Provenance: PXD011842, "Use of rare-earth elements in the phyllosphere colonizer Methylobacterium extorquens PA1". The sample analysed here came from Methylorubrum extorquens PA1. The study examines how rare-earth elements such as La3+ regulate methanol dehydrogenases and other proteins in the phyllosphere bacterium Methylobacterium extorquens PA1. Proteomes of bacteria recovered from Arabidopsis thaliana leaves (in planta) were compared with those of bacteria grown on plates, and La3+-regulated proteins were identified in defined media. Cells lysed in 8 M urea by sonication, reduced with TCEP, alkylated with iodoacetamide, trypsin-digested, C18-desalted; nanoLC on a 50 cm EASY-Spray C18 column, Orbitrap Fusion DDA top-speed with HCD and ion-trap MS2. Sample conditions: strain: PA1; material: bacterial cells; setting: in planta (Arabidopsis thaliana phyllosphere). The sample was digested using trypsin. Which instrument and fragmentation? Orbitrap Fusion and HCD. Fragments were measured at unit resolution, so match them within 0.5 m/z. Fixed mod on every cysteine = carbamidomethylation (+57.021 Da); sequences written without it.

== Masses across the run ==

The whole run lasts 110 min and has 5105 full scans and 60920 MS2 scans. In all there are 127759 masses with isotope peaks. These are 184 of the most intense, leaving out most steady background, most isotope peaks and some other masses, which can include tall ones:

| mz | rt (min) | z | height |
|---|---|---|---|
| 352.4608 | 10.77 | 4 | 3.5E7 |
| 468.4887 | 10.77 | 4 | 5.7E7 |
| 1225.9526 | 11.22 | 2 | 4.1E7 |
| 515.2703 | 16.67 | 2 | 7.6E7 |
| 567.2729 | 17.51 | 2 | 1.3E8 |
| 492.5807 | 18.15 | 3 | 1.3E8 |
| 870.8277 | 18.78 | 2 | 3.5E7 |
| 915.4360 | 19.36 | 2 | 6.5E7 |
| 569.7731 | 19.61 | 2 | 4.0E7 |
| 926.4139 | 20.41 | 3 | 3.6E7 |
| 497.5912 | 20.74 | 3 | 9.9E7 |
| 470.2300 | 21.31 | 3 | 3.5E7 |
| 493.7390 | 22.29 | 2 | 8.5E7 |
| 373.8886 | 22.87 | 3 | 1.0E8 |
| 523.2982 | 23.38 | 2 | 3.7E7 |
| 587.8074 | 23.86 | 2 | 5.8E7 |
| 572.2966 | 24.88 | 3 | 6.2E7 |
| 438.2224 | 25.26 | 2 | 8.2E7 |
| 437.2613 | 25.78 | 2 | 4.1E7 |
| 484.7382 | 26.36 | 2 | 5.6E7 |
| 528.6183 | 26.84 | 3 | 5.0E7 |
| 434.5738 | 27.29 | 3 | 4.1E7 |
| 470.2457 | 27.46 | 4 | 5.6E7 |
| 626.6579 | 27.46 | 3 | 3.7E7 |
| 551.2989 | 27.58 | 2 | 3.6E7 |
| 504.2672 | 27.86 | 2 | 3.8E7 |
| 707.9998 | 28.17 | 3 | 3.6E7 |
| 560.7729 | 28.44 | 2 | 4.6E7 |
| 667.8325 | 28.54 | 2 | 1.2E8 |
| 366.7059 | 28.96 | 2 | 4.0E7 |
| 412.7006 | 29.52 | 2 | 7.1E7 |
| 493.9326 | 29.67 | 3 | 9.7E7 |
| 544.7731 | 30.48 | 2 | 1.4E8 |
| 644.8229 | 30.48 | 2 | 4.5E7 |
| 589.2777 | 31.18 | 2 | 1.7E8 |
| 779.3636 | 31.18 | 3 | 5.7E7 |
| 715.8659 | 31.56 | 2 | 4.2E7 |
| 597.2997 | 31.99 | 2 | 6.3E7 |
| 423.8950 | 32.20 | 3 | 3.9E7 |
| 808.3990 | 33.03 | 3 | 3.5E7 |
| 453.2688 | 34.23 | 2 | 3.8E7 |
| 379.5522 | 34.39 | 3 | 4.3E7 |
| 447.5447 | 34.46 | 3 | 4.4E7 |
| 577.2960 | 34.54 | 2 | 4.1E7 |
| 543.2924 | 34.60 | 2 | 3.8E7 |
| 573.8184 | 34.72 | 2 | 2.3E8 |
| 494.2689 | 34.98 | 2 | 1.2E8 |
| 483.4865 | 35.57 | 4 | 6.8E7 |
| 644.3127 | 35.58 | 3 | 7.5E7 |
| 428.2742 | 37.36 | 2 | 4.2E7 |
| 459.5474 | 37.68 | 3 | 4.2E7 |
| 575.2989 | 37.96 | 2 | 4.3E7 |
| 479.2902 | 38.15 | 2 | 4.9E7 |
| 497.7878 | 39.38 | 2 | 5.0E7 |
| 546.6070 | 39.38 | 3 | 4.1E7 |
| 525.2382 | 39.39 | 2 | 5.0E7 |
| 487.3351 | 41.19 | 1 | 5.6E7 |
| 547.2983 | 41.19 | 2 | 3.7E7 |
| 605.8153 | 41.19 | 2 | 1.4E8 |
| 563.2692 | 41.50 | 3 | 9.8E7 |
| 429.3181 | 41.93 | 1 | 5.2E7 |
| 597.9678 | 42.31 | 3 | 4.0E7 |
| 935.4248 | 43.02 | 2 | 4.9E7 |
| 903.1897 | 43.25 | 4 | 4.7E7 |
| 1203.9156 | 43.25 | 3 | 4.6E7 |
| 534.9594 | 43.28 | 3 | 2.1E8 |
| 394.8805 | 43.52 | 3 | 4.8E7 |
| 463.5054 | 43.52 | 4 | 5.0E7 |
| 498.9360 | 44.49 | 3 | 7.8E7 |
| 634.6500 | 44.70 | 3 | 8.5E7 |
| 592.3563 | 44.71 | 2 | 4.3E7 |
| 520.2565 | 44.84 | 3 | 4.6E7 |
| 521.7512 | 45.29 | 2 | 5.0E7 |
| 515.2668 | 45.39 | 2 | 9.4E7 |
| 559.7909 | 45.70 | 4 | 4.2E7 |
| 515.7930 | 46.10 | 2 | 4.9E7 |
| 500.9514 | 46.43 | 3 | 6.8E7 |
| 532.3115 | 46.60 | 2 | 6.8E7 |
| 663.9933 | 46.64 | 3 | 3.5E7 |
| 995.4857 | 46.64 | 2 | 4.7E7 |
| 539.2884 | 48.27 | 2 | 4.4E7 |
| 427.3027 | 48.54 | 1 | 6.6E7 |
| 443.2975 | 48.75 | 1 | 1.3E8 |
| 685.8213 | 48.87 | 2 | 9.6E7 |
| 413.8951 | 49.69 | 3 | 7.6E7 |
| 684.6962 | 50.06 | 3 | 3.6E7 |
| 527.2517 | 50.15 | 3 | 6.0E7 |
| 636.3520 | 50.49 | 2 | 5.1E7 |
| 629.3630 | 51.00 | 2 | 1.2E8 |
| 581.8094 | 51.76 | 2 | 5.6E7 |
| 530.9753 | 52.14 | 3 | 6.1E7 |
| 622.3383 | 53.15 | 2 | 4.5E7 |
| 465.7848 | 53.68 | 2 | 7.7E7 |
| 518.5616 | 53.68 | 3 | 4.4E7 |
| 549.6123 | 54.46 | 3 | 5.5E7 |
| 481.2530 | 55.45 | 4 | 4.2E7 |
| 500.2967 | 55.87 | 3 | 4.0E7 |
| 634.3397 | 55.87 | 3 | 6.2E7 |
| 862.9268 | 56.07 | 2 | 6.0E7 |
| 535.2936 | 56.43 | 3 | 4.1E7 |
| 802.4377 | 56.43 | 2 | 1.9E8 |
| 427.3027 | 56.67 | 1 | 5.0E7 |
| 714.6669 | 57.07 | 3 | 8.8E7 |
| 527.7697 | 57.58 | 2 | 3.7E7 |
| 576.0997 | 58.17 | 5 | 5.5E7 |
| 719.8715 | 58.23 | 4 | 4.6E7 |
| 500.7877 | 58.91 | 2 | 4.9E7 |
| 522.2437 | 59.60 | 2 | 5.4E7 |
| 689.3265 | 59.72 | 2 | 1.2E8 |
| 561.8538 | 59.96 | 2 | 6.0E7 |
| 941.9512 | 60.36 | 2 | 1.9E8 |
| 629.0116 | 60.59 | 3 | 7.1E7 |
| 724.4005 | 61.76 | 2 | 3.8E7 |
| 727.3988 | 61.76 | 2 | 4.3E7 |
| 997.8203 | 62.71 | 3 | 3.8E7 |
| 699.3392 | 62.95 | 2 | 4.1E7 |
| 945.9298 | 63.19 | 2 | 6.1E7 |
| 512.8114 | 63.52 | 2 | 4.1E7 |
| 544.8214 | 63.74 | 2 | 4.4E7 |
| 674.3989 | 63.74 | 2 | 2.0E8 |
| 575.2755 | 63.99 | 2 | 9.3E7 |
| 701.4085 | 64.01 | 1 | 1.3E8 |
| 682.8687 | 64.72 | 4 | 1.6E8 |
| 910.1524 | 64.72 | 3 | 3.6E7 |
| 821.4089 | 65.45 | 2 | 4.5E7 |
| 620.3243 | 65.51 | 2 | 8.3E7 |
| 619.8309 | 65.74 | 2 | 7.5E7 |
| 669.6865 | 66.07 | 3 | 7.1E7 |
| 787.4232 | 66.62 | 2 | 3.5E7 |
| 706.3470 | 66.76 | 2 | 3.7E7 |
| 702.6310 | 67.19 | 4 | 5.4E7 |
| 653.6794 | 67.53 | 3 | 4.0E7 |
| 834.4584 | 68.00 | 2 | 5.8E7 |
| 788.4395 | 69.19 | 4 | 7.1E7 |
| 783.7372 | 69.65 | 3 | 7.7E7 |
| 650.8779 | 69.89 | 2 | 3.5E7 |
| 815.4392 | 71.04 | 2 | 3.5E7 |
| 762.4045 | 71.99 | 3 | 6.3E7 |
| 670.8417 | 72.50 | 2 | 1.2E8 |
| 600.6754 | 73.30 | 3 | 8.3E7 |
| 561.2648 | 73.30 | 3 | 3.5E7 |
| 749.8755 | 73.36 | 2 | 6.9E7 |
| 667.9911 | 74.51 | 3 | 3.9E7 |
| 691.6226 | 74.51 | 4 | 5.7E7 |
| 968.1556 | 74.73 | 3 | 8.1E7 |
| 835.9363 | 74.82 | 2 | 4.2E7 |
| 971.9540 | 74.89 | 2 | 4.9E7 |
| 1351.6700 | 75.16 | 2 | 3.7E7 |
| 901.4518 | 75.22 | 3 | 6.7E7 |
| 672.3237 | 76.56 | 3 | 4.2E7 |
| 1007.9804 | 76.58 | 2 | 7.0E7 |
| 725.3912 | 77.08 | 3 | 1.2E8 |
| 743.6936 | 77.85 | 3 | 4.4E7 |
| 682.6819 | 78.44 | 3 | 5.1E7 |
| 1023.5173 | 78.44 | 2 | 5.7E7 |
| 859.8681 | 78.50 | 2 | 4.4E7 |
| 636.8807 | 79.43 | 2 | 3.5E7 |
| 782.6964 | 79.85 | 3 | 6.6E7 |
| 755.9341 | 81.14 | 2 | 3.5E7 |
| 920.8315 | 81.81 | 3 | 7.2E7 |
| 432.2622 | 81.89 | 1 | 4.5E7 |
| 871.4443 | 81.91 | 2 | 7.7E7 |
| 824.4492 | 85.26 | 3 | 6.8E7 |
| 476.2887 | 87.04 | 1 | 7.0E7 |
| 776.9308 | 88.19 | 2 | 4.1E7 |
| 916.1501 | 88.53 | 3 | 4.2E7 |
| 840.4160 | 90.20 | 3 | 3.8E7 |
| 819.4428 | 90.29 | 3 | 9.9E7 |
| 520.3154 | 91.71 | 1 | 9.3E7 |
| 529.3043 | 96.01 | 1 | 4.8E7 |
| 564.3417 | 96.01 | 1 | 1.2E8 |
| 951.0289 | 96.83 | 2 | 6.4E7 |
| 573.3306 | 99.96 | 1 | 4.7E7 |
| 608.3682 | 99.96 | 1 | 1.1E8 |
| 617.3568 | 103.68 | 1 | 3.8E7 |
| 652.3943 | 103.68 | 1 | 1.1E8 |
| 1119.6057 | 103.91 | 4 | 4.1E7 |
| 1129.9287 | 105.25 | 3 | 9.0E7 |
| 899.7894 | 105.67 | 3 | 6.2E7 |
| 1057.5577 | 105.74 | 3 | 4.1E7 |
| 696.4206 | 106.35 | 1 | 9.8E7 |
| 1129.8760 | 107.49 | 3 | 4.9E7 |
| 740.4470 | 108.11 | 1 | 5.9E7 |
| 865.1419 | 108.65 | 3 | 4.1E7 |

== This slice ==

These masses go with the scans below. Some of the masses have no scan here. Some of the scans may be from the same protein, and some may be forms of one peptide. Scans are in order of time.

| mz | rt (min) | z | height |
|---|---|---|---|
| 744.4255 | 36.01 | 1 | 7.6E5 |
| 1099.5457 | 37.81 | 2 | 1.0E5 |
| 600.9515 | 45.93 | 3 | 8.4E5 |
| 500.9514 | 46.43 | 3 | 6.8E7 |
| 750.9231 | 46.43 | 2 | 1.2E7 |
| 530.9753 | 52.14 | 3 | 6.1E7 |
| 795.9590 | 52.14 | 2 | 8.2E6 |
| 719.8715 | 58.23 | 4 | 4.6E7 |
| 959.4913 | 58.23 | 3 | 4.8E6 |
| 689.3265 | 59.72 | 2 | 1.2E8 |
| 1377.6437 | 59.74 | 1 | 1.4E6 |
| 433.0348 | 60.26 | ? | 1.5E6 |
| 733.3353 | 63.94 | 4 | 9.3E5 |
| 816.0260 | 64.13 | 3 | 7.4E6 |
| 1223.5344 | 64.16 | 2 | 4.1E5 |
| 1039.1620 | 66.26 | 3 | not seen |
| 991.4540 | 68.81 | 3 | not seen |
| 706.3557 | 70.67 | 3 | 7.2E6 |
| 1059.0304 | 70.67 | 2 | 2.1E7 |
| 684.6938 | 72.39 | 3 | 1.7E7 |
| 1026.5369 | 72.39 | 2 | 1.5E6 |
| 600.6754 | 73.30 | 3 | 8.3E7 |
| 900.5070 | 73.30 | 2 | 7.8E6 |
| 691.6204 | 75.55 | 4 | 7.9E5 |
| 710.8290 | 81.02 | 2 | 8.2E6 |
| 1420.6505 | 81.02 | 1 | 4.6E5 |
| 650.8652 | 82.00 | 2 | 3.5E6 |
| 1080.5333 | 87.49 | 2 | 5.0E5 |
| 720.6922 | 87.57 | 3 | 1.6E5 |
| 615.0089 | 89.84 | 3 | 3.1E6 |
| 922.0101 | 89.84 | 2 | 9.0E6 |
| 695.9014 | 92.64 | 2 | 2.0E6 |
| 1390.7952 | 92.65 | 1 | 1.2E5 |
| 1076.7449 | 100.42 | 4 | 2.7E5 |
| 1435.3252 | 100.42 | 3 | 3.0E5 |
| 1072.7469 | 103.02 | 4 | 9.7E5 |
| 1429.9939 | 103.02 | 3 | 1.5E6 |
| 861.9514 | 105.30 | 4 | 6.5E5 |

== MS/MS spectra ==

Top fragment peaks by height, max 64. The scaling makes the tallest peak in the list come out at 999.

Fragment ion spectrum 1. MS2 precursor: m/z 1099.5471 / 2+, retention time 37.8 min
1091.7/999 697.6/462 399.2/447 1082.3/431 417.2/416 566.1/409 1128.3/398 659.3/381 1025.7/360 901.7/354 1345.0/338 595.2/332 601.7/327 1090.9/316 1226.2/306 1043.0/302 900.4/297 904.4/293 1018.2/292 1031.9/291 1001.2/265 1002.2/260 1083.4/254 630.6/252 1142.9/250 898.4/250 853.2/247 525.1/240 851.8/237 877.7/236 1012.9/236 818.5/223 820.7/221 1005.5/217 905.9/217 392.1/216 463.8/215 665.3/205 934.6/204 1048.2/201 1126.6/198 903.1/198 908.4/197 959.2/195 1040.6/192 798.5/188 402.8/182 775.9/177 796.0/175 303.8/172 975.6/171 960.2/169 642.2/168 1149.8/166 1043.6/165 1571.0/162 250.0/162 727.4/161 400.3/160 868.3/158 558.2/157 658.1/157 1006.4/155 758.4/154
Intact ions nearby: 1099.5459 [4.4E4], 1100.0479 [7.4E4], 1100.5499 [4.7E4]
Possible identities:
1. NYDSNNFSDLKQINKGNVK | tentative
Protein: Methanol dehydrogenase, alpha subunit (mxaF, A0A1P8QPB7, Methylorubrum extorquens), if the peptide is right
Fragment ions:
- 417.2: y4
- 659.3: y6
- 900.4: y8
- 399.2: y4-H2O
- 642.2: y6-NH3
- 250.0: a2
- 566.1: a5
- 1090.9: precursor-H2O^2
- 400.3: y4-H2O 13C

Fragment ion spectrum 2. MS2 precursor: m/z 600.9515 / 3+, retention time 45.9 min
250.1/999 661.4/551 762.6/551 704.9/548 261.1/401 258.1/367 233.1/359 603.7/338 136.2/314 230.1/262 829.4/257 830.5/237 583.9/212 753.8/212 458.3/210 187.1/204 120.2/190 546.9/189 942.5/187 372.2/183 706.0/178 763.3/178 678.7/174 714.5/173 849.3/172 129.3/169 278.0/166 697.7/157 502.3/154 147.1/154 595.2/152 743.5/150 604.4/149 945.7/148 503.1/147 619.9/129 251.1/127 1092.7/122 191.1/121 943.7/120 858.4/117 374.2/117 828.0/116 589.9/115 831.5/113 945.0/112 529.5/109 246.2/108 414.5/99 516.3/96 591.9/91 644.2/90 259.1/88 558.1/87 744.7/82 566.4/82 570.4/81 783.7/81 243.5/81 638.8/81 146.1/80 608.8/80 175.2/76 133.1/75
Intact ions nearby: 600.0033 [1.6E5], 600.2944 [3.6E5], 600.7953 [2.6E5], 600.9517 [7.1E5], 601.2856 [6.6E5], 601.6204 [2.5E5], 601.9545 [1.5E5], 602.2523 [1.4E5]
Possible identities:
1. NYDSN(+0.98)NFSDLKQINK | leaning
2. NYDSNN(+0.98)FSDLKQINK | doubtful
Protein: Methanol dehydrogenase, alpha subunit (mxaF, A0A1P8QPB7, Methylorubrum extorquens)
Fragment ions under the best match:
- 147.1: y1
- 261.1: y2
- 374.2: y3
- 502.3: y4
- 743.5: y6
- 372.2: y6^2
- 858.4: y7
- 945.7: y8
- 1092.7: y9
- 546.9: y9^2
- 603.7: y10^2
- 661.4: y11^2
- 704.9: y12^2
- 762.6: y13^2
- 278.0: b2
- 714.5: b12^2
- 828.0: b14^2
- 250.1: a2
- 120.2: F immonium
- 136.2: Y immonium

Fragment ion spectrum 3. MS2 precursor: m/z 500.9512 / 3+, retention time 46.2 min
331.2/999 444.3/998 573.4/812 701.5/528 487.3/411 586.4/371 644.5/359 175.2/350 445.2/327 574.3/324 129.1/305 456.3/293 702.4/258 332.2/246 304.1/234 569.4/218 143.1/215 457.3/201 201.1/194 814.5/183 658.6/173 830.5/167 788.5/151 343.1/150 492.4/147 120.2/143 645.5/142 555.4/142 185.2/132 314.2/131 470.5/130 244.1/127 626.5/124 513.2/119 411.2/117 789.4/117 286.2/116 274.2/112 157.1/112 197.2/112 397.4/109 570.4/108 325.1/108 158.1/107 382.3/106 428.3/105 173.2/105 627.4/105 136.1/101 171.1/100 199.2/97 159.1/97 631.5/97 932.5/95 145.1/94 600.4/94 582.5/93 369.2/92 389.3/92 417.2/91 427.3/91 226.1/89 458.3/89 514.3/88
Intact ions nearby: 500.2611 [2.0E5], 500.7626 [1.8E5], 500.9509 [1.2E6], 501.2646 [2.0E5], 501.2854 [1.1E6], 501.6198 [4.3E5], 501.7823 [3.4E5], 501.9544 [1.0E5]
Possible identities:
1. DKVIIGSSGAELGVR | confident
Protein: Methanol dehydrogenase, alpha subunit (mxaF, A0A1P8QPB7, Methylorubrum extorquens)
Fragment ions:
- 175.2: y1
- 274.2: y2
- 331.2: y3
- 444.3: y4
- 573.4: y5
- 644.5: y6
- 701.5: y7
- 788.5: y8
- 932.5: y10
- 244.1: b2
- 343.1: b3
- 456.3: b4
- 569.4: b5
- 626.5: b6
- 427.3: y4-NH3
- 555.4: y5-H2O
- 226.1: b2-H2O
- 325.1: b3-H2O
- 445.2: y4 13C
- 570.4: b5 13C
- 574.3: y5 13C
- 645.5: y6 13C
- 702.4: y7 13C

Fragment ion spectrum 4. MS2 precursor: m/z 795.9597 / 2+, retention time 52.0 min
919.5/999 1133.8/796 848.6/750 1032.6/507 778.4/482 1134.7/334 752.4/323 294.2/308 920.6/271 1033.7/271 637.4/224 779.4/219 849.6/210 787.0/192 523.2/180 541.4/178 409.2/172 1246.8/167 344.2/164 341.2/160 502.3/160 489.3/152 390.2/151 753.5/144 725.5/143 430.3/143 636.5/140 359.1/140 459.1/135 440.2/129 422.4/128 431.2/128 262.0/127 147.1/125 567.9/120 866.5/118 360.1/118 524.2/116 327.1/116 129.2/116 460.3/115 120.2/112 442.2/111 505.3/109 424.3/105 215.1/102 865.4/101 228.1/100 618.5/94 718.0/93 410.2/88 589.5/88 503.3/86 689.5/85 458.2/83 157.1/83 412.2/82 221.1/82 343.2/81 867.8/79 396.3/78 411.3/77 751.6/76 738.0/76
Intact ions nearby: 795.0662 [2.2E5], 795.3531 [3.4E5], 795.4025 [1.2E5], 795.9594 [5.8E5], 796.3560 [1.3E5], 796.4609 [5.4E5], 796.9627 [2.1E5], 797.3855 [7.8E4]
Possible identities:
1. VGSTLTIAPYVVKDK | confident
Protein: Methanol dehydrogenase, alpha subunit (mxaF, A0A1P8QPB7, Methylorubrum extorquens)
Fragment ions:
- 147.1: y1
- 262.0: y2
- 390.2: y3
- 489.3: y4
- 751.6: y6
- 848.6: y7
- 919.5: y8
- 1032.6: y9
- 1133.8: y10
- 1246.8: y11
- 718.0: y13^2
- 157.1: b2
- 458.2: b5
- 327.1: b4-H2O
- 440.2: b5-H2O
- 541.4: b6-H2O
- 725.5: b8-H2O
- 430.3: a5
- 129.2: a2 or y1-H2O
- 787.0: precursor-H2O^2
- 849.6: y7 13C
- 920.6: y8 13C
- 1033.7: y9 13C
- 1134.7: y10 13C

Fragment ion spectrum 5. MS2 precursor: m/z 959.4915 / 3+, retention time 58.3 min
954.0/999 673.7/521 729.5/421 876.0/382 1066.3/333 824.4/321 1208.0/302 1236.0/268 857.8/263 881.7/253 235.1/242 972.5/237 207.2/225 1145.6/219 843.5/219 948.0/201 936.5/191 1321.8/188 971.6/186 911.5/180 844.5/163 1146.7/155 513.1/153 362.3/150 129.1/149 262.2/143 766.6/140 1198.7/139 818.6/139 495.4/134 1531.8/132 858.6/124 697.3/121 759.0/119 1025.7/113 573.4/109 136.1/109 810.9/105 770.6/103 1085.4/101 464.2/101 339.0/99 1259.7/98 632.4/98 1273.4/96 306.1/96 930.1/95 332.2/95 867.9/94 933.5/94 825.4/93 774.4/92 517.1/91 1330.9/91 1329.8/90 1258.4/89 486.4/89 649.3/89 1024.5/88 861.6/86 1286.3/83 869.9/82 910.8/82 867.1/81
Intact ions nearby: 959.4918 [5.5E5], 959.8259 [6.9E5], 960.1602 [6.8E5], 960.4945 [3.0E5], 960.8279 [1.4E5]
Possible identities:
1. AYATGPDKDLLLASDFNIKNPHYGQK | confident
Protein: Methanol dehydrogenase, alpha subunit (mxaF, A0A1P8QPB7, Methylorubrum extorquens)
Fragment ions:
- 332.2: y3
- 495.4: y4
- 632.4: y5
- 729.5: y6
- 843.5: y7
- 971.6: y8
- 486.4: y8^2
- 1198.7: y10
- 673.7: y11^2
- 774.4: y13^2
- 1236.0: y22^2
- 824.4: y22^3
- 1286.3: y23^2
- 1321.8: y24^2
- 881.7: y24^3
- 235.1: b2
- 306.1: b3
- 464.2: b5
- 1145.6: b11
- 573.4: b11^2
- 1329.8: b13
- 1531.8: b15
- 766.6: b15^2
- 1273.4: b23^2
- 207.2: a2
- 136.1: Y immonium
- 1146.7: b11 13C
- 1330.9: b13 13C

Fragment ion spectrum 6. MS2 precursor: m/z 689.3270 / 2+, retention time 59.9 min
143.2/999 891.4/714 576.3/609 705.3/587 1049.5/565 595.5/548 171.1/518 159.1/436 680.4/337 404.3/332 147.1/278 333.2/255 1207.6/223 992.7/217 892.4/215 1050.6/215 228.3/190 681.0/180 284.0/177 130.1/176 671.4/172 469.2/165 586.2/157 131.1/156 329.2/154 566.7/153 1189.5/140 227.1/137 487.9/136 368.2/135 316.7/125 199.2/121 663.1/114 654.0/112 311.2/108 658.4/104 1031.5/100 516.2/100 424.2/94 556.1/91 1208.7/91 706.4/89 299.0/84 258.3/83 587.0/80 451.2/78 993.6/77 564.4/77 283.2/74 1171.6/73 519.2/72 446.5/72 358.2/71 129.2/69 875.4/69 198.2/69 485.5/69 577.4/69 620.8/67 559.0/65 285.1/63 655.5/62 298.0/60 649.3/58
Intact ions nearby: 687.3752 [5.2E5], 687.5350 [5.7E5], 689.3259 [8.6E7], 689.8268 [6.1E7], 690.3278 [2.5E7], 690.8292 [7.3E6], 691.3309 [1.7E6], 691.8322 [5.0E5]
Possible identities:
1. GLGTGTWEGDAWK | confident
Protein: Methanol dehydrogenase, alpha subunit (mxaF, A0A1P8QPB7, Methylorubrum extorquens)
Fragment ions:
- 147.1: y1
- 333.2: y2
- 404.3: y3
- 519.2: y4
- 576.3: y5
- 705.3: y6
- 891.4: y7
- 446.5: y7^2
- 1049.5: y9
- 1207.6: y11
- 171.1: b2
- 228.3: b3
- 329.2: b4
- 129.2: y1-H2O
- 130.1: y1-NH3
- 1031.5: y9-H2O
- 516.2: y9-H2O^2
- 566.7: y10-H2O^2
- 1189.5: y11-H2O
- 595.5: y11-H2O^2
- 311.2: b4-H2O
- 368.2: b5-H2O
- 469.2: b6-H2O
- 655.5: b7-H2O
- 143.2: a2
- 358.2: a5
- 680.4: precursor-H2O^2
- 159.1: W immonium
- 577.4: y5 13C
- 706.4: y6 13C
- 892.4: y7 13C
- 1050.6: y9 13C
- 1208.7: y11 13C

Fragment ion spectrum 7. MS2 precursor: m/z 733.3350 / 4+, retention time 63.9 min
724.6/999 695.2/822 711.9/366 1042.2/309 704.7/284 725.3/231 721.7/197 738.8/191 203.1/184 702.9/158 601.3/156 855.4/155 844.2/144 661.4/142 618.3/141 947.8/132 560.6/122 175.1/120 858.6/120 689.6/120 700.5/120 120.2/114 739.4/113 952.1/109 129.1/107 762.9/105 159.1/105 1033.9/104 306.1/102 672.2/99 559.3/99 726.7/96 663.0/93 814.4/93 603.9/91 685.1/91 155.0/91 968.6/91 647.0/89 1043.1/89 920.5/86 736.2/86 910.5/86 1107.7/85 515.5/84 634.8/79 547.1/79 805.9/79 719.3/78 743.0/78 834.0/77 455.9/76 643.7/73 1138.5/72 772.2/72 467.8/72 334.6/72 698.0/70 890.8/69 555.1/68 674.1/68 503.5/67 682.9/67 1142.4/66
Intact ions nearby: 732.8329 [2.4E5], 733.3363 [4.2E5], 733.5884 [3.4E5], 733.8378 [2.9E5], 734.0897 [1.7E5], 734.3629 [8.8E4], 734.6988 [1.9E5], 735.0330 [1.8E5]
Possible identities:
1. SDDNWVMPGKNYDSN(+0.98)NFSDLKQINK | tentative
2. SDDNWVMPGKNYDSNN(+0.98)FSDLKQINK | doubtful
3. SDDNWVMPGKNYDSNNFSDLKQIN(+0.98)K | doubtful
Protein: Methanol dehydrogenase, alpha subunit (mxaF, A0A1P8QPB7, Methylorubrum extorquens)
Fragment ions under the best match:
- 858.6: y7
- 547.1: y9^2
- 603.9: y10^2
- 661.4: y11^2
- 844.2: y14^2
- 643.7: y16^3
- 663.0: y17^3
- 1042.2: y18^2
- 695.2: y18^3
- 1107.7: y19^2
- 834.0: y21^3
- 203.1: b2
- 618.3: b5
- 890.8: b23^3
- 129.1: y1-H2O
- 175.1: a2
- 601.3: b5-NH3 or y15^3
- 704.7: b12^2 or y12^2
- 120.2: F immonium
- 159.1: W immonium

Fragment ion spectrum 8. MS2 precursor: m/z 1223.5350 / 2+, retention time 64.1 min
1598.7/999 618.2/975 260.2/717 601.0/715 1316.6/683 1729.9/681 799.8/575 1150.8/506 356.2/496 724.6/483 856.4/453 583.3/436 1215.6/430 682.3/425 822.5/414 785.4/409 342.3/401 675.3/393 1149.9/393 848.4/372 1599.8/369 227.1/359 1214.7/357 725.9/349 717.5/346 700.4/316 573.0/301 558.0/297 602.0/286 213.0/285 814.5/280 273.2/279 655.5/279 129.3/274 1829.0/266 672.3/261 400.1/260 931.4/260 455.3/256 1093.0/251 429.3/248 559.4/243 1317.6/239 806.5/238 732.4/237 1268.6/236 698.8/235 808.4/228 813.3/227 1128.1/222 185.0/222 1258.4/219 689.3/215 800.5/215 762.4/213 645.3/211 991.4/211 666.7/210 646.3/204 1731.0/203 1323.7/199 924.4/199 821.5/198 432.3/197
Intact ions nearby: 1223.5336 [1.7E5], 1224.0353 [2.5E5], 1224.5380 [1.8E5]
Possible identities:
1. SDDNWVMPGKNYDSNNFSDLK | fairly confident
Protein: Methanol dehydrogenase, alpha subunit (mxaF, A0A1P8QPB7, Methylorubrum extorquens)
Fragment ions:
- 260.2: y2
- 924.4: y8
- 1316.6: y11
- 1598.7: y14
- 799.8: y14^2
- 1729.9: y15
- 1829.0: y16
- 432.3: b4
- 618.2: b5
- 717.5: b6
- 848.4: b7
- 1150.8: b20^2
- 129.3: y1-H2O
- 185.0: b2-H2O
- 700.4: b6-NH3
- 689.3: a6
- 1214.7: precursor-H2O^2
- 1317.6: y11 13C
- 1599.8: y14 13C
- 1731.0: y15 13C

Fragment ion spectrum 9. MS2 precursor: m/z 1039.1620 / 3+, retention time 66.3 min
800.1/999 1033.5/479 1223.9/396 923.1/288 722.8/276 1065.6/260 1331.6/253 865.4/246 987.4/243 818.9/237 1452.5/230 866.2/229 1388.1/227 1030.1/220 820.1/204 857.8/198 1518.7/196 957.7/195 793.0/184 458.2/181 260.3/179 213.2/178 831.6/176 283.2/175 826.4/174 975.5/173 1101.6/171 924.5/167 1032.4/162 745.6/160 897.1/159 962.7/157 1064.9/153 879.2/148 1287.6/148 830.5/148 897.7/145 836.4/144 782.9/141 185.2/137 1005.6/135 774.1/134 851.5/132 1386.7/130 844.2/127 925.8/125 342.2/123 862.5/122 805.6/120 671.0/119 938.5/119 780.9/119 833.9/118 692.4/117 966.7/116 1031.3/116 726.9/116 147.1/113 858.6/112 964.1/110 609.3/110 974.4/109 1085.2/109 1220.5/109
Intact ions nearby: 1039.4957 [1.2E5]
Compared with scan 8, the neutral mass is about 669.41 Da heavier. Shared peaks include scan 8's y2, y8 and y14^2. Moved by the same mass: that scan's b4 to 1101.6 (b10 here), b6 to 1386.7 (b12 here).
Possible identities:
1. LVELSKSDDNWVMPGKNYDSNNFSDLK | confident
Protein: Methanol dehydrogenase, alpha subunit (mxaF, A0A1P8QPB7, Methylorubrum extorquens)
Fragment ions:
- 147.1: y1
- 260.3: y2
- 609.3: y5
- 924.5: y8
- 722.8: y12^2
- 800.1: y14^2
- 865.4: y15^2
- 1064.9: y18^2
- 1223.9: y21^2
- 1388.1: y24^2
- 925.8: y24^3
- 1452.5: y25^2
- 213.2: b2
- 342.2: b3
- 987.4: b9
- 1101.6: b10
- 1386.7: b12
- 957.7: b17^2
- 1030.1: b18-H2O^2
- 185.2: a2
- 836.4: b15^2 or b22^3
- 1287.6: b11 or y22^2
- 1033.5: precursor-H2O^3

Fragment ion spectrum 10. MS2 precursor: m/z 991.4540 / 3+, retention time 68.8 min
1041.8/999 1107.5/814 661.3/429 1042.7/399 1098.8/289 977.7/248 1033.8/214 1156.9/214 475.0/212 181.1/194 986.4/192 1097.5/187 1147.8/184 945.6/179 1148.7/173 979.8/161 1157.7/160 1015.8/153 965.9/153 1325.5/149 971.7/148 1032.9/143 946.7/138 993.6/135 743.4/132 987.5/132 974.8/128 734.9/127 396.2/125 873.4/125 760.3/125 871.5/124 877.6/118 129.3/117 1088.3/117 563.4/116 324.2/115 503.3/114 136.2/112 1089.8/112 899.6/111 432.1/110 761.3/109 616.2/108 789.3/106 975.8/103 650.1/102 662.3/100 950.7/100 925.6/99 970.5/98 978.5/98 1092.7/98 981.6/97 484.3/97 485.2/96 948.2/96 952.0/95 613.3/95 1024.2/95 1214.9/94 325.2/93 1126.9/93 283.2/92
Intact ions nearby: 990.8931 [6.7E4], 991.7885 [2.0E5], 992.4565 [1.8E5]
Possible identities:
1. (+43.01)-SDDNWVMPGKNYDSNNFSDLKQINK | doubtful
Protein: Methanol dehydrogenase, alpha subunit (mxaF, A0A1P8QPB7, Methylorubrum extorquens), if the peptide is right
Fragment ions:
- 743.4: y6
- 945.6: y8
- 1092.7: y9
- 1041.8: y18^2
- 1107.5: y19^2
- 1156.9: y20^2
- 475.0: b4
- 661.3: b5
- 760.3: b6
- 484.3: y4-H2O
- 613.3: y5-NH3
- 873.4: b7-H2O
- 136.2: Y immonium
- 662.3: b5 13C
- 946.7: y8 13C

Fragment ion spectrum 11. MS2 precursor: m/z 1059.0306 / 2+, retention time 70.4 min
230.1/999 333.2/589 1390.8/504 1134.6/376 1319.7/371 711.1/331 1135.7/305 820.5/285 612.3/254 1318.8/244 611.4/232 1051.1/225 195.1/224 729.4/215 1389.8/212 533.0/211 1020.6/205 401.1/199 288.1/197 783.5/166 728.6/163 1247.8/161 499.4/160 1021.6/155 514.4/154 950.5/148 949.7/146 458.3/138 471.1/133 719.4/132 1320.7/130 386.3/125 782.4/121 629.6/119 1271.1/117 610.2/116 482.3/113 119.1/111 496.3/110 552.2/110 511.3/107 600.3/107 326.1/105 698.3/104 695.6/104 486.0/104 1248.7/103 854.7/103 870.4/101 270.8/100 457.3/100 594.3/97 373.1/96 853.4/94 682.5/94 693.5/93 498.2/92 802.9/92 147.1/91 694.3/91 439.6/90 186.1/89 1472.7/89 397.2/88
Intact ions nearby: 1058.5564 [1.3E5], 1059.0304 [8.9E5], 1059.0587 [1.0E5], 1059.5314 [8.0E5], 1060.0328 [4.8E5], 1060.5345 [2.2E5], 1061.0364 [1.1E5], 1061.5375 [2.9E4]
Possible identities:
1. TQLDGNVAALNAETGETVWK | confident
Protein: Methanol dehydrogenase, alpha subunit (mxaF, A0A1P8QPB7, Methylorubrum extorquens)
Fragment ions:
- 147.1: y1
- 333.2: y2
- 719.4: y6
- 820.5: y7
- 949.7: y8
- 1020.6: y9
- 1134.6: y10
- 1247.8: y11
- 1318.8: y12
- 1389.8: y13
- 695.6: y13^2
- 230.1: b2
- 458.3: b4
- 870.4: b9
- 611.4: b6-H2O
- 612.3: b6-NH3
- 782.4: b8-NH3
- 1021.6: y9 13C
- 1135.7: y10 13C
- 1248.7: y11 13C

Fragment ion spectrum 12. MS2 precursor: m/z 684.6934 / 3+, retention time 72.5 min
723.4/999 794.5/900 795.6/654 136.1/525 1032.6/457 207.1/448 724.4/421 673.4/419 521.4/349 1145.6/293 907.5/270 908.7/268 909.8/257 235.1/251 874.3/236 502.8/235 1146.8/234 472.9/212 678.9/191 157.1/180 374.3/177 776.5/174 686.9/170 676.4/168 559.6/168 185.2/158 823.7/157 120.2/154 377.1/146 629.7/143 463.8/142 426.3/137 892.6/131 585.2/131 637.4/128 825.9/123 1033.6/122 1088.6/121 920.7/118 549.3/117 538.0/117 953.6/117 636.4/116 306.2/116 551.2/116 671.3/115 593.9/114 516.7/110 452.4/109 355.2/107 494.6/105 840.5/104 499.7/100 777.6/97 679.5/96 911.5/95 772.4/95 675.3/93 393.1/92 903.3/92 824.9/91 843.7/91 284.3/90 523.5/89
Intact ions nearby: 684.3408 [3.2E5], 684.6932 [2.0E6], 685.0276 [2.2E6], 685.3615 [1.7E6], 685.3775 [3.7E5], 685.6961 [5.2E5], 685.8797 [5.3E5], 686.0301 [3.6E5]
Against scan 5, the neutral mass is about 824.39 Da lighter. Shared peaks include scan 5's b2, b3 and b11. Moved by the same mass, divided by the ion's charge: that scan's y10 to 374.3 (y3 here), y22^2 to 823.7 (y15^2 here), y23^2 to 874.3 (y16^2 here).
Possible identities:
1. AYATGPDKDLLLASDFNIK | confident
Protein: Methanol dehydrogenase, alpha subunit (mxaF, A0A1P8QPB7, Methylorubrum extorquens)
Fragment ions:
- 374.3: y3
- 521.4: y4
- 636.4: y5
- 723.4: y6
- 794.5: y7
- 907.5: y8
- 823.7: y15^2
- 874.3: y16^2
- 235.1: b2
- 306.2: b3
- 676.4: b7
- 1032.6: b10
- 1145.6: b11
- 953.6: b18^2
- 207.1: a2
- 776.5: y7-H2O or a8
- 678.9: precursor-H2O^3
- 120.2: F immonium
- 136.1: Y immonium
- 724.4: y6 13C
- 1033.6: b10 13C
- 1146.8: b11 13C

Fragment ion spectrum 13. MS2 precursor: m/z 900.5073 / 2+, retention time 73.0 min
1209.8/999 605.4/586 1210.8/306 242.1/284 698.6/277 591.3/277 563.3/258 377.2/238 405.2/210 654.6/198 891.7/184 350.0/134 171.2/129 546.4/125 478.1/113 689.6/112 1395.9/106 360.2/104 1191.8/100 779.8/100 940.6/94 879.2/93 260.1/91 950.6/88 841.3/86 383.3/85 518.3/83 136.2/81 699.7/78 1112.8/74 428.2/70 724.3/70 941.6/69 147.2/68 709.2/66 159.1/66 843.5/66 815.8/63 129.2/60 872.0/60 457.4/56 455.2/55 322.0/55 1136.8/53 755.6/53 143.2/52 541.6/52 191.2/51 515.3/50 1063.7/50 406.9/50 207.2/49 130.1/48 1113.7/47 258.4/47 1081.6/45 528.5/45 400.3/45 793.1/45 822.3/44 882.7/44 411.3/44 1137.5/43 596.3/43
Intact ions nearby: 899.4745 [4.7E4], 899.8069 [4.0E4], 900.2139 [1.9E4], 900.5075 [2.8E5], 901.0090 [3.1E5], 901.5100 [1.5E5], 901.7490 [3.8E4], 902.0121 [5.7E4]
Possible identities:
1. GLAYWPGDGKTPALILK | confident
Protein: Methanol dehydrogenase, alpha subunit (mxaF, A0A1P8QPB7, Methylorubrum extorquens)
Fragment ions:
- 147.2: y1
- 260.1: y2
- 654.6: y6
- 755.6: y7
- 940.6: y9
- 528.5: y10^2
- 1112.8: y11
- 1209.8: y12
- 605.4: y12^2
- 1395.9: y13
- 698.6: y13^2
- 779.8: y14^2
- 872.0: y16^2
- 171.2: b2
- 242.1: b3
- 405.2: b4
- 591.3: b5
- 129.2: y1-H2O
- 1191.8: y12-H2O
- 689.6: y13-H2O^2
- 143.2: a2
- 377.2: a4
- 563.3: a5
- 891.7: precursor-H2O^2
- 136.2: Y immonium
- 159.1: W immonium
- 941.6: y9 13C
- 1113.7: y11 13C
- 1210.8: y12 13C

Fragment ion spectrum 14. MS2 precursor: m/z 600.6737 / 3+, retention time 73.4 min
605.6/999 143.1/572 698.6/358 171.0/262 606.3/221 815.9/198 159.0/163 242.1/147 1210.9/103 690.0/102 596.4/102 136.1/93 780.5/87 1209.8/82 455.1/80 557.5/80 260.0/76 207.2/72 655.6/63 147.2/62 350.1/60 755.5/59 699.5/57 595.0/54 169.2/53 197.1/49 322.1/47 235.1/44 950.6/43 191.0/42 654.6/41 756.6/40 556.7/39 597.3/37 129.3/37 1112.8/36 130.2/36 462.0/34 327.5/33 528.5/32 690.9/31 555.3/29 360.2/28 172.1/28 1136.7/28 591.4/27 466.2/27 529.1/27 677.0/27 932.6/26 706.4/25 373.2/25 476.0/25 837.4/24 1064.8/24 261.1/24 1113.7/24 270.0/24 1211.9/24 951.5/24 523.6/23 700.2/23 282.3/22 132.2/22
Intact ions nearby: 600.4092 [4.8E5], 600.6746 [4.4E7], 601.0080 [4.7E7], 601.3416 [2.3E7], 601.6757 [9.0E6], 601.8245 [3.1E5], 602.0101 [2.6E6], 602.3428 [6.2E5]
Same neutral mass as scan 13, at another charge and at about the same time. Shared peaks include that scan's y1, y6, y7, y10^2, y11, y12, y12^2 and y13^2.
Possible identities:
1. GLAYWPGDGKTPALILK | confident
Protein: Methanol dehydrogenase, alpha subunit (mxaF, A0A1P8QPB7, Methylorubrum extorquens)
Fragment ions:
- 147.2: y1
- 557.5: y5
- 654.6: y6
- 755.5: y7
- 528.5: y10^2
- 1112.8: y11
- 1209.8: y12
- 605.6: y12^2
- 698.6: y13^2
- 815.9: y15^2
- 171.0: b2
- 242.1: b3
- 591.4: b5
- 596.4: y12-H2O^2
- 143.1: a2
- 136.1: Y immonium
- 159.0: W immonium
- 1113.7: y11 13C

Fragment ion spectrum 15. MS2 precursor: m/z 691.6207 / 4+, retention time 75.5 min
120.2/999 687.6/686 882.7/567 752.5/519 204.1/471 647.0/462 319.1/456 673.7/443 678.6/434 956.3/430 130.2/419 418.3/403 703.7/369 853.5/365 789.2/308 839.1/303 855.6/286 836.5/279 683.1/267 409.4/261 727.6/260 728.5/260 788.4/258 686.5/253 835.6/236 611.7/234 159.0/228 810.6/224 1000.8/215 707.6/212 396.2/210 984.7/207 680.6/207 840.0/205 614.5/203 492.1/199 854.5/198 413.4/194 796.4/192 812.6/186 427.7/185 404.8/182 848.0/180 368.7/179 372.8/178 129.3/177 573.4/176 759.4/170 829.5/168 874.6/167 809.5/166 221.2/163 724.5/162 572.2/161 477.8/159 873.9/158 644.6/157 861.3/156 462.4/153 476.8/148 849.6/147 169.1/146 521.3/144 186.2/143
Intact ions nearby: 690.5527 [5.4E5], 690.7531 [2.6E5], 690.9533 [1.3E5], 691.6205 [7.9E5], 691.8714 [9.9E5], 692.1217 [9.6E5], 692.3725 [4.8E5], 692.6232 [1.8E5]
Possible identities:
1. QLRPAWTFSTGLLNGHEGAPLVVDGK | confident
Protein: Methanol dehydrogenase, alpha subunit (mxaF, A0A1P8QPB7, Methylorubrum extorquens)
Fragment ions:
- 204.1: y2
- 319.1: y3
- 418.3: y4
- 727.6: y7
- 855.6: y9
- 984.7: y10
- 647.0: y13^2
- 703.7: y14^2
- 788.4: y16^2
- 839.1: y17^2
- 882.7: y18^2
- 956.3: y19^2
- 752.5: b6
- 853.5: b7
- 1000.8: b8
- 129.3: y1-H2O
- 186.2: y2-H2O
- 835.6: b7-H2O
- 836.5: b7-NH3
- 120.2: F immonium
- 854.5: b7 13C

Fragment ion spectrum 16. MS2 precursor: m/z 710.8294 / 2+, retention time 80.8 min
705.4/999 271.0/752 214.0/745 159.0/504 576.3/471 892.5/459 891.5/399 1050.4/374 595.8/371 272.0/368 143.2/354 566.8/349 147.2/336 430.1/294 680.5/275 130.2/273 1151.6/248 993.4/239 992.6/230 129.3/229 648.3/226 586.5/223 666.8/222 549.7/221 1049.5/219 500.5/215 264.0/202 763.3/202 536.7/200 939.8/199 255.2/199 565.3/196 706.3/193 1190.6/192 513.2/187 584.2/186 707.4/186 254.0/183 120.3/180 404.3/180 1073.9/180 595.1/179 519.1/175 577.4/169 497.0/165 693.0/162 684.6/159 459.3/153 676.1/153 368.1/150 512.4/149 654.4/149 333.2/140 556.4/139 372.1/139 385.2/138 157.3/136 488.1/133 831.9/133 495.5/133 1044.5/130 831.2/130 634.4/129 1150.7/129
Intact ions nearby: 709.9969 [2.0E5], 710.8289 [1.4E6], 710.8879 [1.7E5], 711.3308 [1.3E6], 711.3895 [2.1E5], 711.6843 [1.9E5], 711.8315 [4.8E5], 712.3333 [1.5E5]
Against scan 6, this peptide measures about 43.00 Da heavier. The peaks in common include that scan's y1, y2, y3, y4, y5, y6, y7 and y9. Shifted by that mass: scan 6's b2 to 214.0, b3 to 271.0, b4 to 372.1.
Possible identities:
1. (+43.01)-GLGTGTWEGDAWK | fairly confident
Protein: Methanol dehydrogenase, alpha subunit (mxaF, A0A1P8QPB7, Methylorubrum extorquens)
Fragment ions:
- 147.2: y1
- 333.2: y2
- 404.3: y3
- 519.1: y4
- 576.3: y5
- 705.4: y6
- 891.5: y7
- 992.6: y8
- 497.0: y8^2
- 1049.5: y9
- 1150.7: y10
- 214.0: b2
- 271.0: b3
- 372.1: b4
- 130.2: y1-NH3
- 1190.6: y11-NH3
- 512.4: b6-H2O
- 159.0: W immonium
- 577.4: y5 13C
- 706.3: y6 13C

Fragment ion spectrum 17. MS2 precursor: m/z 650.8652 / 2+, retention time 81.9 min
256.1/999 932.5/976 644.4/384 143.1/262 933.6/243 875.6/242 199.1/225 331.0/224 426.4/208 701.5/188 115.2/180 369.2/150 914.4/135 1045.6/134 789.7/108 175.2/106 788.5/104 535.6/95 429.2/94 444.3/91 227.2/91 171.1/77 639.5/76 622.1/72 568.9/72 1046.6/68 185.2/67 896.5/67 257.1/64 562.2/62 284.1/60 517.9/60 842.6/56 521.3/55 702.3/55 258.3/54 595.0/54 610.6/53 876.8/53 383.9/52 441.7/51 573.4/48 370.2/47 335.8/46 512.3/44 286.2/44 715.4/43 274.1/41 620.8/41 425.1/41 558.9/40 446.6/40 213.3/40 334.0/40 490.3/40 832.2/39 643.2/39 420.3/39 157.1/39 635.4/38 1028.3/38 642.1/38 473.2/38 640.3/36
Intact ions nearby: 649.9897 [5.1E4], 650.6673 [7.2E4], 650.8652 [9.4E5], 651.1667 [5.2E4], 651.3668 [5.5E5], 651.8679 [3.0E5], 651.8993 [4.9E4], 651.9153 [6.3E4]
Relative to scan 3, this peptide measures about 200.12 Da lighter. The peaks in common include scan 3's y2, y3, y4, y5, y6, y7, y8 and y10. Moved by the same mass: that scan's b3 to 143.1 (b1 here), b4 to 256.1 (b2 here), b5 to 369.2 (b3 here), b6 to 426.4 (b4 here).
Possible identities:
1. (+43.01)-VIIGSSGAELGVR | fairly confident
Protein: Methanol dehydrogenase, alpha subunit (mxaF, A0A1P8QPB7, Methylorubrum extorquens)
Fragment ions:
- 175.2: y1
- 274.1: y2
- 331.0: y3
- 444.3: y4
- 573.4: y5
- 644.4: y6
- 701.5: y7
- 788.5: y8
- 875.6: y9
- 932.5: y10
- 1045.6: y11
- 143.1: b1
- 256.1: b2
- 369.2: b3
- 426.4: b4
- 157.1: y1-H2O
- 914.4: y10-H2O
- 639.5: b7-H2O
- 115.2: a1
- 370.2: b3 13C
- 640.3: b7-H2O 13C
- 702.3: y7 13C
- 876.8: y9 13C
- 933.6: y10 13C
- 1046.6: y11 13C

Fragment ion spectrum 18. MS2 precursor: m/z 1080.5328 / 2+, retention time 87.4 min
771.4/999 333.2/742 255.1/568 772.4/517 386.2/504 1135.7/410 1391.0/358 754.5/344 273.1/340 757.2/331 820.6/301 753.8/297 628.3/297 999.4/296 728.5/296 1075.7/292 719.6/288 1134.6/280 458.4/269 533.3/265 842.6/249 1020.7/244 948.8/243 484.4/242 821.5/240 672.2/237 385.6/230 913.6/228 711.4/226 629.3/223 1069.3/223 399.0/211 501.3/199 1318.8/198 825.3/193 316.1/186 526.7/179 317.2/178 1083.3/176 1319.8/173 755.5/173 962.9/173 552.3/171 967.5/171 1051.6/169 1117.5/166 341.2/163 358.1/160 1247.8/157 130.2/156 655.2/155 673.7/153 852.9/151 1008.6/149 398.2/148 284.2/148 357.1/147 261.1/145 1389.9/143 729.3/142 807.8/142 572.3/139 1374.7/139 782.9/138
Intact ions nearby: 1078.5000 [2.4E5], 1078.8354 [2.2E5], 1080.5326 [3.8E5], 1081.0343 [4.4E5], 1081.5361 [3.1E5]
Against scan 11, the neutral mass is about 43.00 Da heavier. The peaks in common include that scan's y2, y6, y7, y9, y10, y11, y12 and y13. Moved by the same mass: scan 11's b2 to 273.1, b4 to 501.3, b9 to 913.6.
Possible identities:
1. (+43.01)-TQLDGNVAALNAETGETVWK | fairly confident
Protein: Methanol dehydrogenase, alpha subunit (mxaF, A0A1P8QPB7, Methylorubrum extorquens)
Fragment ions:
- 333.2: y2
- 533.3: y4
- 719.6: y6
- 820.6: y7
- 1020.7: y9
- 1134.6: y10
- 1247.8: y11
- 1318.8: y12
- 1389.9: y13
- 273.1: b2
- 386.2: b3
- 501.3: b4
- 672.2: b6
- 771.4: b7
- 842.6: b8
- 913.6: b9
- 130.2: y1-NH3
- 316.1: y2-NH3
- 255.1: b2-H2O
- 484.4: b4-NH3
- 655.2: b6-NH3
- 754.5: b7-NH3
- 825.3: b8-NH3
- 1008.6: b10-H2O or y19^2
- 755.5: b7-NH3 13C
- 772.4: b7 13C
- 1319.8: y12 13C

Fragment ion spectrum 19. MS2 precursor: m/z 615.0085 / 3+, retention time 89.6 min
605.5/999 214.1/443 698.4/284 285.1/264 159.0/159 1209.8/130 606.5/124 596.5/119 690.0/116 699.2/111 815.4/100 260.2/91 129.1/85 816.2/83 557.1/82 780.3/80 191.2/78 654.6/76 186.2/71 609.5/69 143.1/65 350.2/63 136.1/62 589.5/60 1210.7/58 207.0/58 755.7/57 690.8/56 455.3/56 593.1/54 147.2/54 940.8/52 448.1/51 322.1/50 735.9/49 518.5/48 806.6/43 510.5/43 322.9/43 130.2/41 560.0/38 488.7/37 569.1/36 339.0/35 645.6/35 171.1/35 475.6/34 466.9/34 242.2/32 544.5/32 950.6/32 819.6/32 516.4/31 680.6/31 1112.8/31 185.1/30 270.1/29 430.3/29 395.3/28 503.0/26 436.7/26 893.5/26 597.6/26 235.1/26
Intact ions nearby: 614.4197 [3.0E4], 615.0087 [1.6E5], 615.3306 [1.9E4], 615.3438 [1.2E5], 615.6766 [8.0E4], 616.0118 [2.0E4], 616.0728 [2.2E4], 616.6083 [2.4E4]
Compared with scan 13, this peptide measures about 43.00 Da heavier. Shared peaks include that scan's y2, y6, y9, y11, y12, y12^2, y13^2 and y14^2. Shifted by that mass: that scan's b2 to 214.1, b3 to 285.1.
Possible identities:
1. (+43.01)-GLAYWPGDGKTPALILK | fairly confident
Protein: Methanol dehydrogenase, alpha subunit (mxaF, A0A1P8QPB7, Methylorubrum extorquens)
Fragment ions:
- 147.2: y1
- 260.2: y2
- 654.6: y6
- 940.8: y9
- 1112.8: y11
- 557.1: y11^2
- 1209.8: y12
- 605.5: y12^2
- 698.4: y13^2
- 780.3: y14^2
- 815.4: y15^2
- 214.1: b2
- 285.1: b3
- 735.9: b14^2
- 129.1: y1-H2O
- 242.2: y2-H2O
- 596.5: y12-H2O^2
- 186.2: a2
- 136.1: Y immonium
- 159.0: W immonium
- 1210.7: y12 13C

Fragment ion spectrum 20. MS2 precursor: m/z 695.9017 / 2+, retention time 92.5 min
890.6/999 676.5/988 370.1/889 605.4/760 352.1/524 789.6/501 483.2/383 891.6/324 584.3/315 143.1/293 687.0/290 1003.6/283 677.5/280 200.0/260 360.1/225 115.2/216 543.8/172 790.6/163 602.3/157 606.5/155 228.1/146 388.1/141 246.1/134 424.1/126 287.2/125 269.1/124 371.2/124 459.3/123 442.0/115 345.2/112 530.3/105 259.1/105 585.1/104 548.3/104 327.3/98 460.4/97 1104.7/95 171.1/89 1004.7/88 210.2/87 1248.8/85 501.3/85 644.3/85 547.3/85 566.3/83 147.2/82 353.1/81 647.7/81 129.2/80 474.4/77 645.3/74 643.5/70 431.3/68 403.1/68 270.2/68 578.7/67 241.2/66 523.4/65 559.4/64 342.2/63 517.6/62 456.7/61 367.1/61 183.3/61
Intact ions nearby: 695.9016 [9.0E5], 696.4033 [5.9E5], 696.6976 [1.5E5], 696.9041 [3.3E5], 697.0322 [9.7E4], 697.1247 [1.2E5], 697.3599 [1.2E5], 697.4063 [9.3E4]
Possible identities:
1. (+43.01)-VGSTLTIAPYVVK | fairly confident
Protein: Methanol dehydrogenase, alpha subunit (mxaF, A0A1P8QPB7, Methylorubrum extorquens)
Fragment ions:
- 147.2: y1
- 246.1: y2
- 345.2: y3
- 605.4: y5
- 676.5: y6
- 789.6: y7
- 890.6: y8
- 1003.6: y9
- 1104.7: y10
- 1248.8: y12
- 143.1: b1
- 200.0: b2
- 287.2: b3
- 388.1: b4
- 501.3: b5
- 602.3: b6
- 129.2: y1-H2O
- 228.1: y2-H2O
- 327.3: y3-H2O
- 269.1: b3-H2O
- 370.1: b4-H2O
- 483.2: b5-H2O
- 584.3: b6-H2O
- 115.2: a1
- 259.1: a3
- 687.0: precursor-H2O^2
- 371.2: b4-H2O 13C
- 585.1: b6-H2O 13C
- 606.5: y5 13C
- 677.5: y6 13C
- 790.6: y7 13C
- 891.6: y8 13C
- 1004.7: y9 13C

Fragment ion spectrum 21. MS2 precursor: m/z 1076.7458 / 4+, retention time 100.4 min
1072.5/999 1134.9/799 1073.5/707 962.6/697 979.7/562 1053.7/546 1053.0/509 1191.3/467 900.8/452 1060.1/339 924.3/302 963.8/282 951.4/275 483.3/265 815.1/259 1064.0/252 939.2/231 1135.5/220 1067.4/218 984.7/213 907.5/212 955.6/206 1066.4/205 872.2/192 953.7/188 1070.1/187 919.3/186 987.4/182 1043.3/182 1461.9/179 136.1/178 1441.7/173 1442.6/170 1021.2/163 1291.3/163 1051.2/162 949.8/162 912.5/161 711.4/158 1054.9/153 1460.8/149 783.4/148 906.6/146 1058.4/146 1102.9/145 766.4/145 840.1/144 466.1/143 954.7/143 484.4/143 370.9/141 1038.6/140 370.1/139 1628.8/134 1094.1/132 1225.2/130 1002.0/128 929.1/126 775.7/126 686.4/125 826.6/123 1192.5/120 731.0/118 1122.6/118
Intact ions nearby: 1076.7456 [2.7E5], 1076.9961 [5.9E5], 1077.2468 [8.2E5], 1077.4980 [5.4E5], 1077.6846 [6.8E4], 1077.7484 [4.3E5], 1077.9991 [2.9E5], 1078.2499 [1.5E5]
Possible identities:
1. IGGGTNWGWYAYDPGTNLIYFGTGNPAPWNETM(+15.99)RPGDNK | fairly confident
Protein: Methanol dehydrogenase, alpha subunit (mxaF, A0A1P8QPB7, Methylorubrum extorquens)
Fragment ions:
- 1460.8: y12
- 731.0: y12^2
- 766.4: y13^2
- 1628.8: y14
- 815.1: y14^2
- 872.2: y15^2
- 900.8: y16^2
- 979.7: y18^2
- 1053.0: y19^2
- 1134.9: y20^2
- 1191.3: y21^2
- 1441.7: b13
- 962.6: b18^2
- 483.3: b6-NH3
- 912.5: b9-NH3
- 1135.5: a11
- 686.4: y6 or b7
- 1072.5: precursor-H2O^4
- 136.1: Y immonium
- 1442.6: b13 13C

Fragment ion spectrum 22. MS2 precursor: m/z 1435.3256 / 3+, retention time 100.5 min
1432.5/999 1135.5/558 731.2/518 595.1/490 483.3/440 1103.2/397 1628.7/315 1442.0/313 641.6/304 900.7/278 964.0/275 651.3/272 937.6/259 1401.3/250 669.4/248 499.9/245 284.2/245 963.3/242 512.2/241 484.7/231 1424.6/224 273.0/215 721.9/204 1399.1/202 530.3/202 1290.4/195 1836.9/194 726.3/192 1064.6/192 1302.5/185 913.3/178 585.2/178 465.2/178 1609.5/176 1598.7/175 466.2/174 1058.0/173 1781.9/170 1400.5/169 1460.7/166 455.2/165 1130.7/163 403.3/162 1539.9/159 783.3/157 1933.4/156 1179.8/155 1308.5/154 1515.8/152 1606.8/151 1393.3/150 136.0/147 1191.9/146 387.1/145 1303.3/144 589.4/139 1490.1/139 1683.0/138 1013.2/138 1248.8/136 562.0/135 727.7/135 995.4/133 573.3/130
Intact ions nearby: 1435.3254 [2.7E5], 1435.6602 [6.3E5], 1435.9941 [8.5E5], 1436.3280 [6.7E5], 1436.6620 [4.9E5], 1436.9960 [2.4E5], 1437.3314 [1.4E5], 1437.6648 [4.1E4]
The same neutral mass as scan 21, in a different charge state and at about the same time. Shared peaks include scan 21's y12, y12^2, y14 and y16^2.
Possible identities:
1. IGGGTNWGWYAYDPGTNLIYFGTGNPAPWNETM(+15.99)RPGDNK | tentative
Protein: Methanol dehydrogenase, alpha subunit (mxaF, A0A1P8QPB7, Methylorubrum extorquens), if the peptide is right
Fragment ions:
- 530.3: y5
- 589.4: y10^2
- 1460.7: y12
- 731.2: y12^2
- 1628.7: y14
- 900.7: y16^2
- 1432.5: y26^2
- 1490.1: y27^2
- 1606.8: y29^2
- 512.2: y5-H2O
- 483.3: b6-NH3
- 726.3: b8-NH3
- 1308.5: b12-H2O
- 1424.6: b13-NH3
- 1135.5: a11
- 669.4: y6-NH3 or b7-NH3
- 136.0: Y immonium

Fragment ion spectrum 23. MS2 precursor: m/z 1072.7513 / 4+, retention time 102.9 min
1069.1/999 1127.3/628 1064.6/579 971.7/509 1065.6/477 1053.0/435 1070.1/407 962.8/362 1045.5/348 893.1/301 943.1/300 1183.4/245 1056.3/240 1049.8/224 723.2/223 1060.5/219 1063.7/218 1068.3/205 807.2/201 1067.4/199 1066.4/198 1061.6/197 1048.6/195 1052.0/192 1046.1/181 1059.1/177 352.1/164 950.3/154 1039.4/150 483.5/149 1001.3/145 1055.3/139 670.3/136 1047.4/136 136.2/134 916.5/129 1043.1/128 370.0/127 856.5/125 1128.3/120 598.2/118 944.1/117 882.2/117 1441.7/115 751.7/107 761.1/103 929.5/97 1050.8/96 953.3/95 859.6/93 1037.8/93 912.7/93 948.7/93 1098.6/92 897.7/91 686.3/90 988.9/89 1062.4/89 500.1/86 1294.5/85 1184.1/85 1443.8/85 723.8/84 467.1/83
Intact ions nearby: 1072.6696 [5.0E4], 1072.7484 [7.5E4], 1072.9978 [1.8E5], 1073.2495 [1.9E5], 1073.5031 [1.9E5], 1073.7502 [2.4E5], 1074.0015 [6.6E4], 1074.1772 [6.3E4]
Compared with scan 21, this peptide measures about 15.98 Da lighter. The peaks in common include that scan's b13 and b18^2. Moved by the same mass, divided by the ion's charge: scan 21's y18^2 to 971.7, y19^2 to 1045.5, y21^2 to 1183.4.
Possible identities:
1. IGGGTNWGWYAYDPGTNLIYFGTGNPAPWNETMRPGDNK | fairly confident
Protein: Methanol dehydrogenase, alpha subunit (mxaF, A0A1P8QPB7, Methylorubrum extorquens)
Fragment ions:
- 1047.4: y9
- 943.1: y17^2
- 971.7: y18^2
- 1045.5: y19^2
- 751.7: y20^3
- 1183.4: y21^2
- 500.1: b6
- 929.5: b9
- 1441.7: b13
- 962.8: b18^2
- 686.3: y6 or b7
- 1068.3: precursor-H2O^4
- 136.2: Y immonium

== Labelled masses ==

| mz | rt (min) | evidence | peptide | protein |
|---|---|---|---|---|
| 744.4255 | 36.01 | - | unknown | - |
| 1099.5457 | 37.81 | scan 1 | NYDSNNFSDLKQINKGNVK (uncertain) | mxaF, if the peptide is right |
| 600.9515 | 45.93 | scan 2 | NYDSN(+0.98)NFSDLKQINK (site uncertain) | mxaF |
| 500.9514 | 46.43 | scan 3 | DKVIIGSSGAELGVR | mxaF |
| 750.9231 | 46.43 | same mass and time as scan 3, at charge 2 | DKVIIGSSGAELGVR | mxaF |
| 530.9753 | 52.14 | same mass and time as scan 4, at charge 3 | VGSTLTIAPYVVKDK | mxaF |
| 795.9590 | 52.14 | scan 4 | VGSTLTIAPYVVKDK | mxaF |
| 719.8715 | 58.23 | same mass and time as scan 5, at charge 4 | AYATGPDKDLLLASDFNIKNPHYGQK | mxaF |
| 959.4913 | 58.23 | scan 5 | AYATGPDKDLLLASDFNIKNPHYGQK | mxaF |
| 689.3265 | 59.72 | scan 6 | GLGTGTWEGDAWK | mxaF |
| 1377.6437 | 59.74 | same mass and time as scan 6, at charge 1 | GLGTGTWEGDAWK | mxaF |
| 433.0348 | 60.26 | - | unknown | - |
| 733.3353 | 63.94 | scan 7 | SDDNWVMPGKNYDSN(+0.98)NFSDLKQINK (site uncertain) | mxaF |
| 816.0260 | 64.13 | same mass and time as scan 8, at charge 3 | SDDNWVMPGKNYDSNNFSDLK | mxaF |
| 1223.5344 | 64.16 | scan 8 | SDDNWVMPGKNYDSNNFSDLK | mxaF |
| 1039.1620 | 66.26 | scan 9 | LVELSKSDDNWVMPGKNYDSNNFSDLK | mxaF |
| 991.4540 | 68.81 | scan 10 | (+43.01)-SDDNWVMPGKNYDSNNFSDLKQINK (only a guess) | mxaF, if the peptide is right |
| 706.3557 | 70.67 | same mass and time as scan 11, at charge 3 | TQLDGNVAALNAETGETVWK | mxaF |
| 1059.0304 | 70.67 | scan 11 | TQLDGNVAALNAETGETVWK | mxaF |
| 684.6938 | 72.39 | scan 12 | AYATGPDKDLLLASDFNIK | mxaF |
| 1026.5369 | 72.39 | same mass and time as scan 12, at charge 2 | AYATGPDKDLLLASDFNIK | mxaF |
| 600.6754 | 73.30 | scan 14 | GLAYWPGDGKTPALILK | mxaF |
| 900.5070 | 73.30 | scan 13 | GLAYWPGDGKTPALILK | mxaF |
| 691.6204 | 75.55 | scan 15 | QLRPAWTFSTGLLNGHEGAPLVVDGK | mxaF |
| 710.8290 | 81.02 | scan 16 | (+43.01)-GLGTGTWEGDAWK | mxaF |
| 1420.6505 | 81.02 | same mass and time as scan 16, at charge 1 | (+43.01)-GLGTGTWEGDAWK | mxaF |
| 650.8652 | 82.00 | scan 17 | (+43.01)-VIIGSSGAELGVR | mxaF |
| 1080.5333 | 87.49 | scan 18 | (+43.01)-TQLDGNVAALNAETGETVWK | mxaF |
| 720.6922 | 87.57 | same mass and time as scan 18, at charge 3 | (+43.01)-TQLDGNVAALNAETGETVWK | mxaF |
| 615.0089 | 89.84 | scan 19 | (+43.01)-GLAYWPGDGKTPALILK | mxaF |
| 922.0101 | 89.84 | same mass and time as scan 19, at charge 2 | (+43.01)-GLAYWPGDGKTPALILK | mxaF |
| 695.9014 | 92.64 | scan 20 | (+43.01)-VGSTLTIAPYVVK | mxaF |
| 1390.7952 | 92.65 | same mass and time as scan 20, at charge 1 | (+43.01)-VGSTLTIAPYVVK | mxaF |
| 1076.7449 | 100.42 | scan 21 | IGGGTNWGWYAYDPGTNLIYFGTGNPAPWNETM(+15.99)RPGDNK | mxaF |
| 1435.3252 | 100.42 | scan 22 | IGGGTNWGWYAYDPGTNLIYFGTGNPAPWNETM(+15.99)RPGDNK (uncertain) | mxaF, if the peptide is right |
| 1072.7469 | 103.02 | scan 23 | IGGGTNWGWYAYDPGTNLIYFGTGNPAPWNETMRPGDNK | mxaF |
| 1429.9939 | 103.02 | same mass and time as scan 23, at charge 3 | IGGGTNWGWYAYDPGTNLIYFGTGNPAPWNETMRPGDNK | mxaF |
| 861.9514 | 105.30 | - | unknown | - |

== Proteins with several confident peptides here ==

- Scans 2, 3, 4, 5, 6, 7, 8, 9, 11, 12, 13, 14, 15, 16, 17, 18, 19, 20, 21 and 23: 15 peptides of Methanol dehydrogenase, alpha subunit (mxaF, A0A1P8QPB7, Methylorubrum extorquens). These scans cover residues 31-61, 66-91, 137-173, 181-208 and 225-302 of its 626 residues. Scans 1, 10 and 22 may belong here too.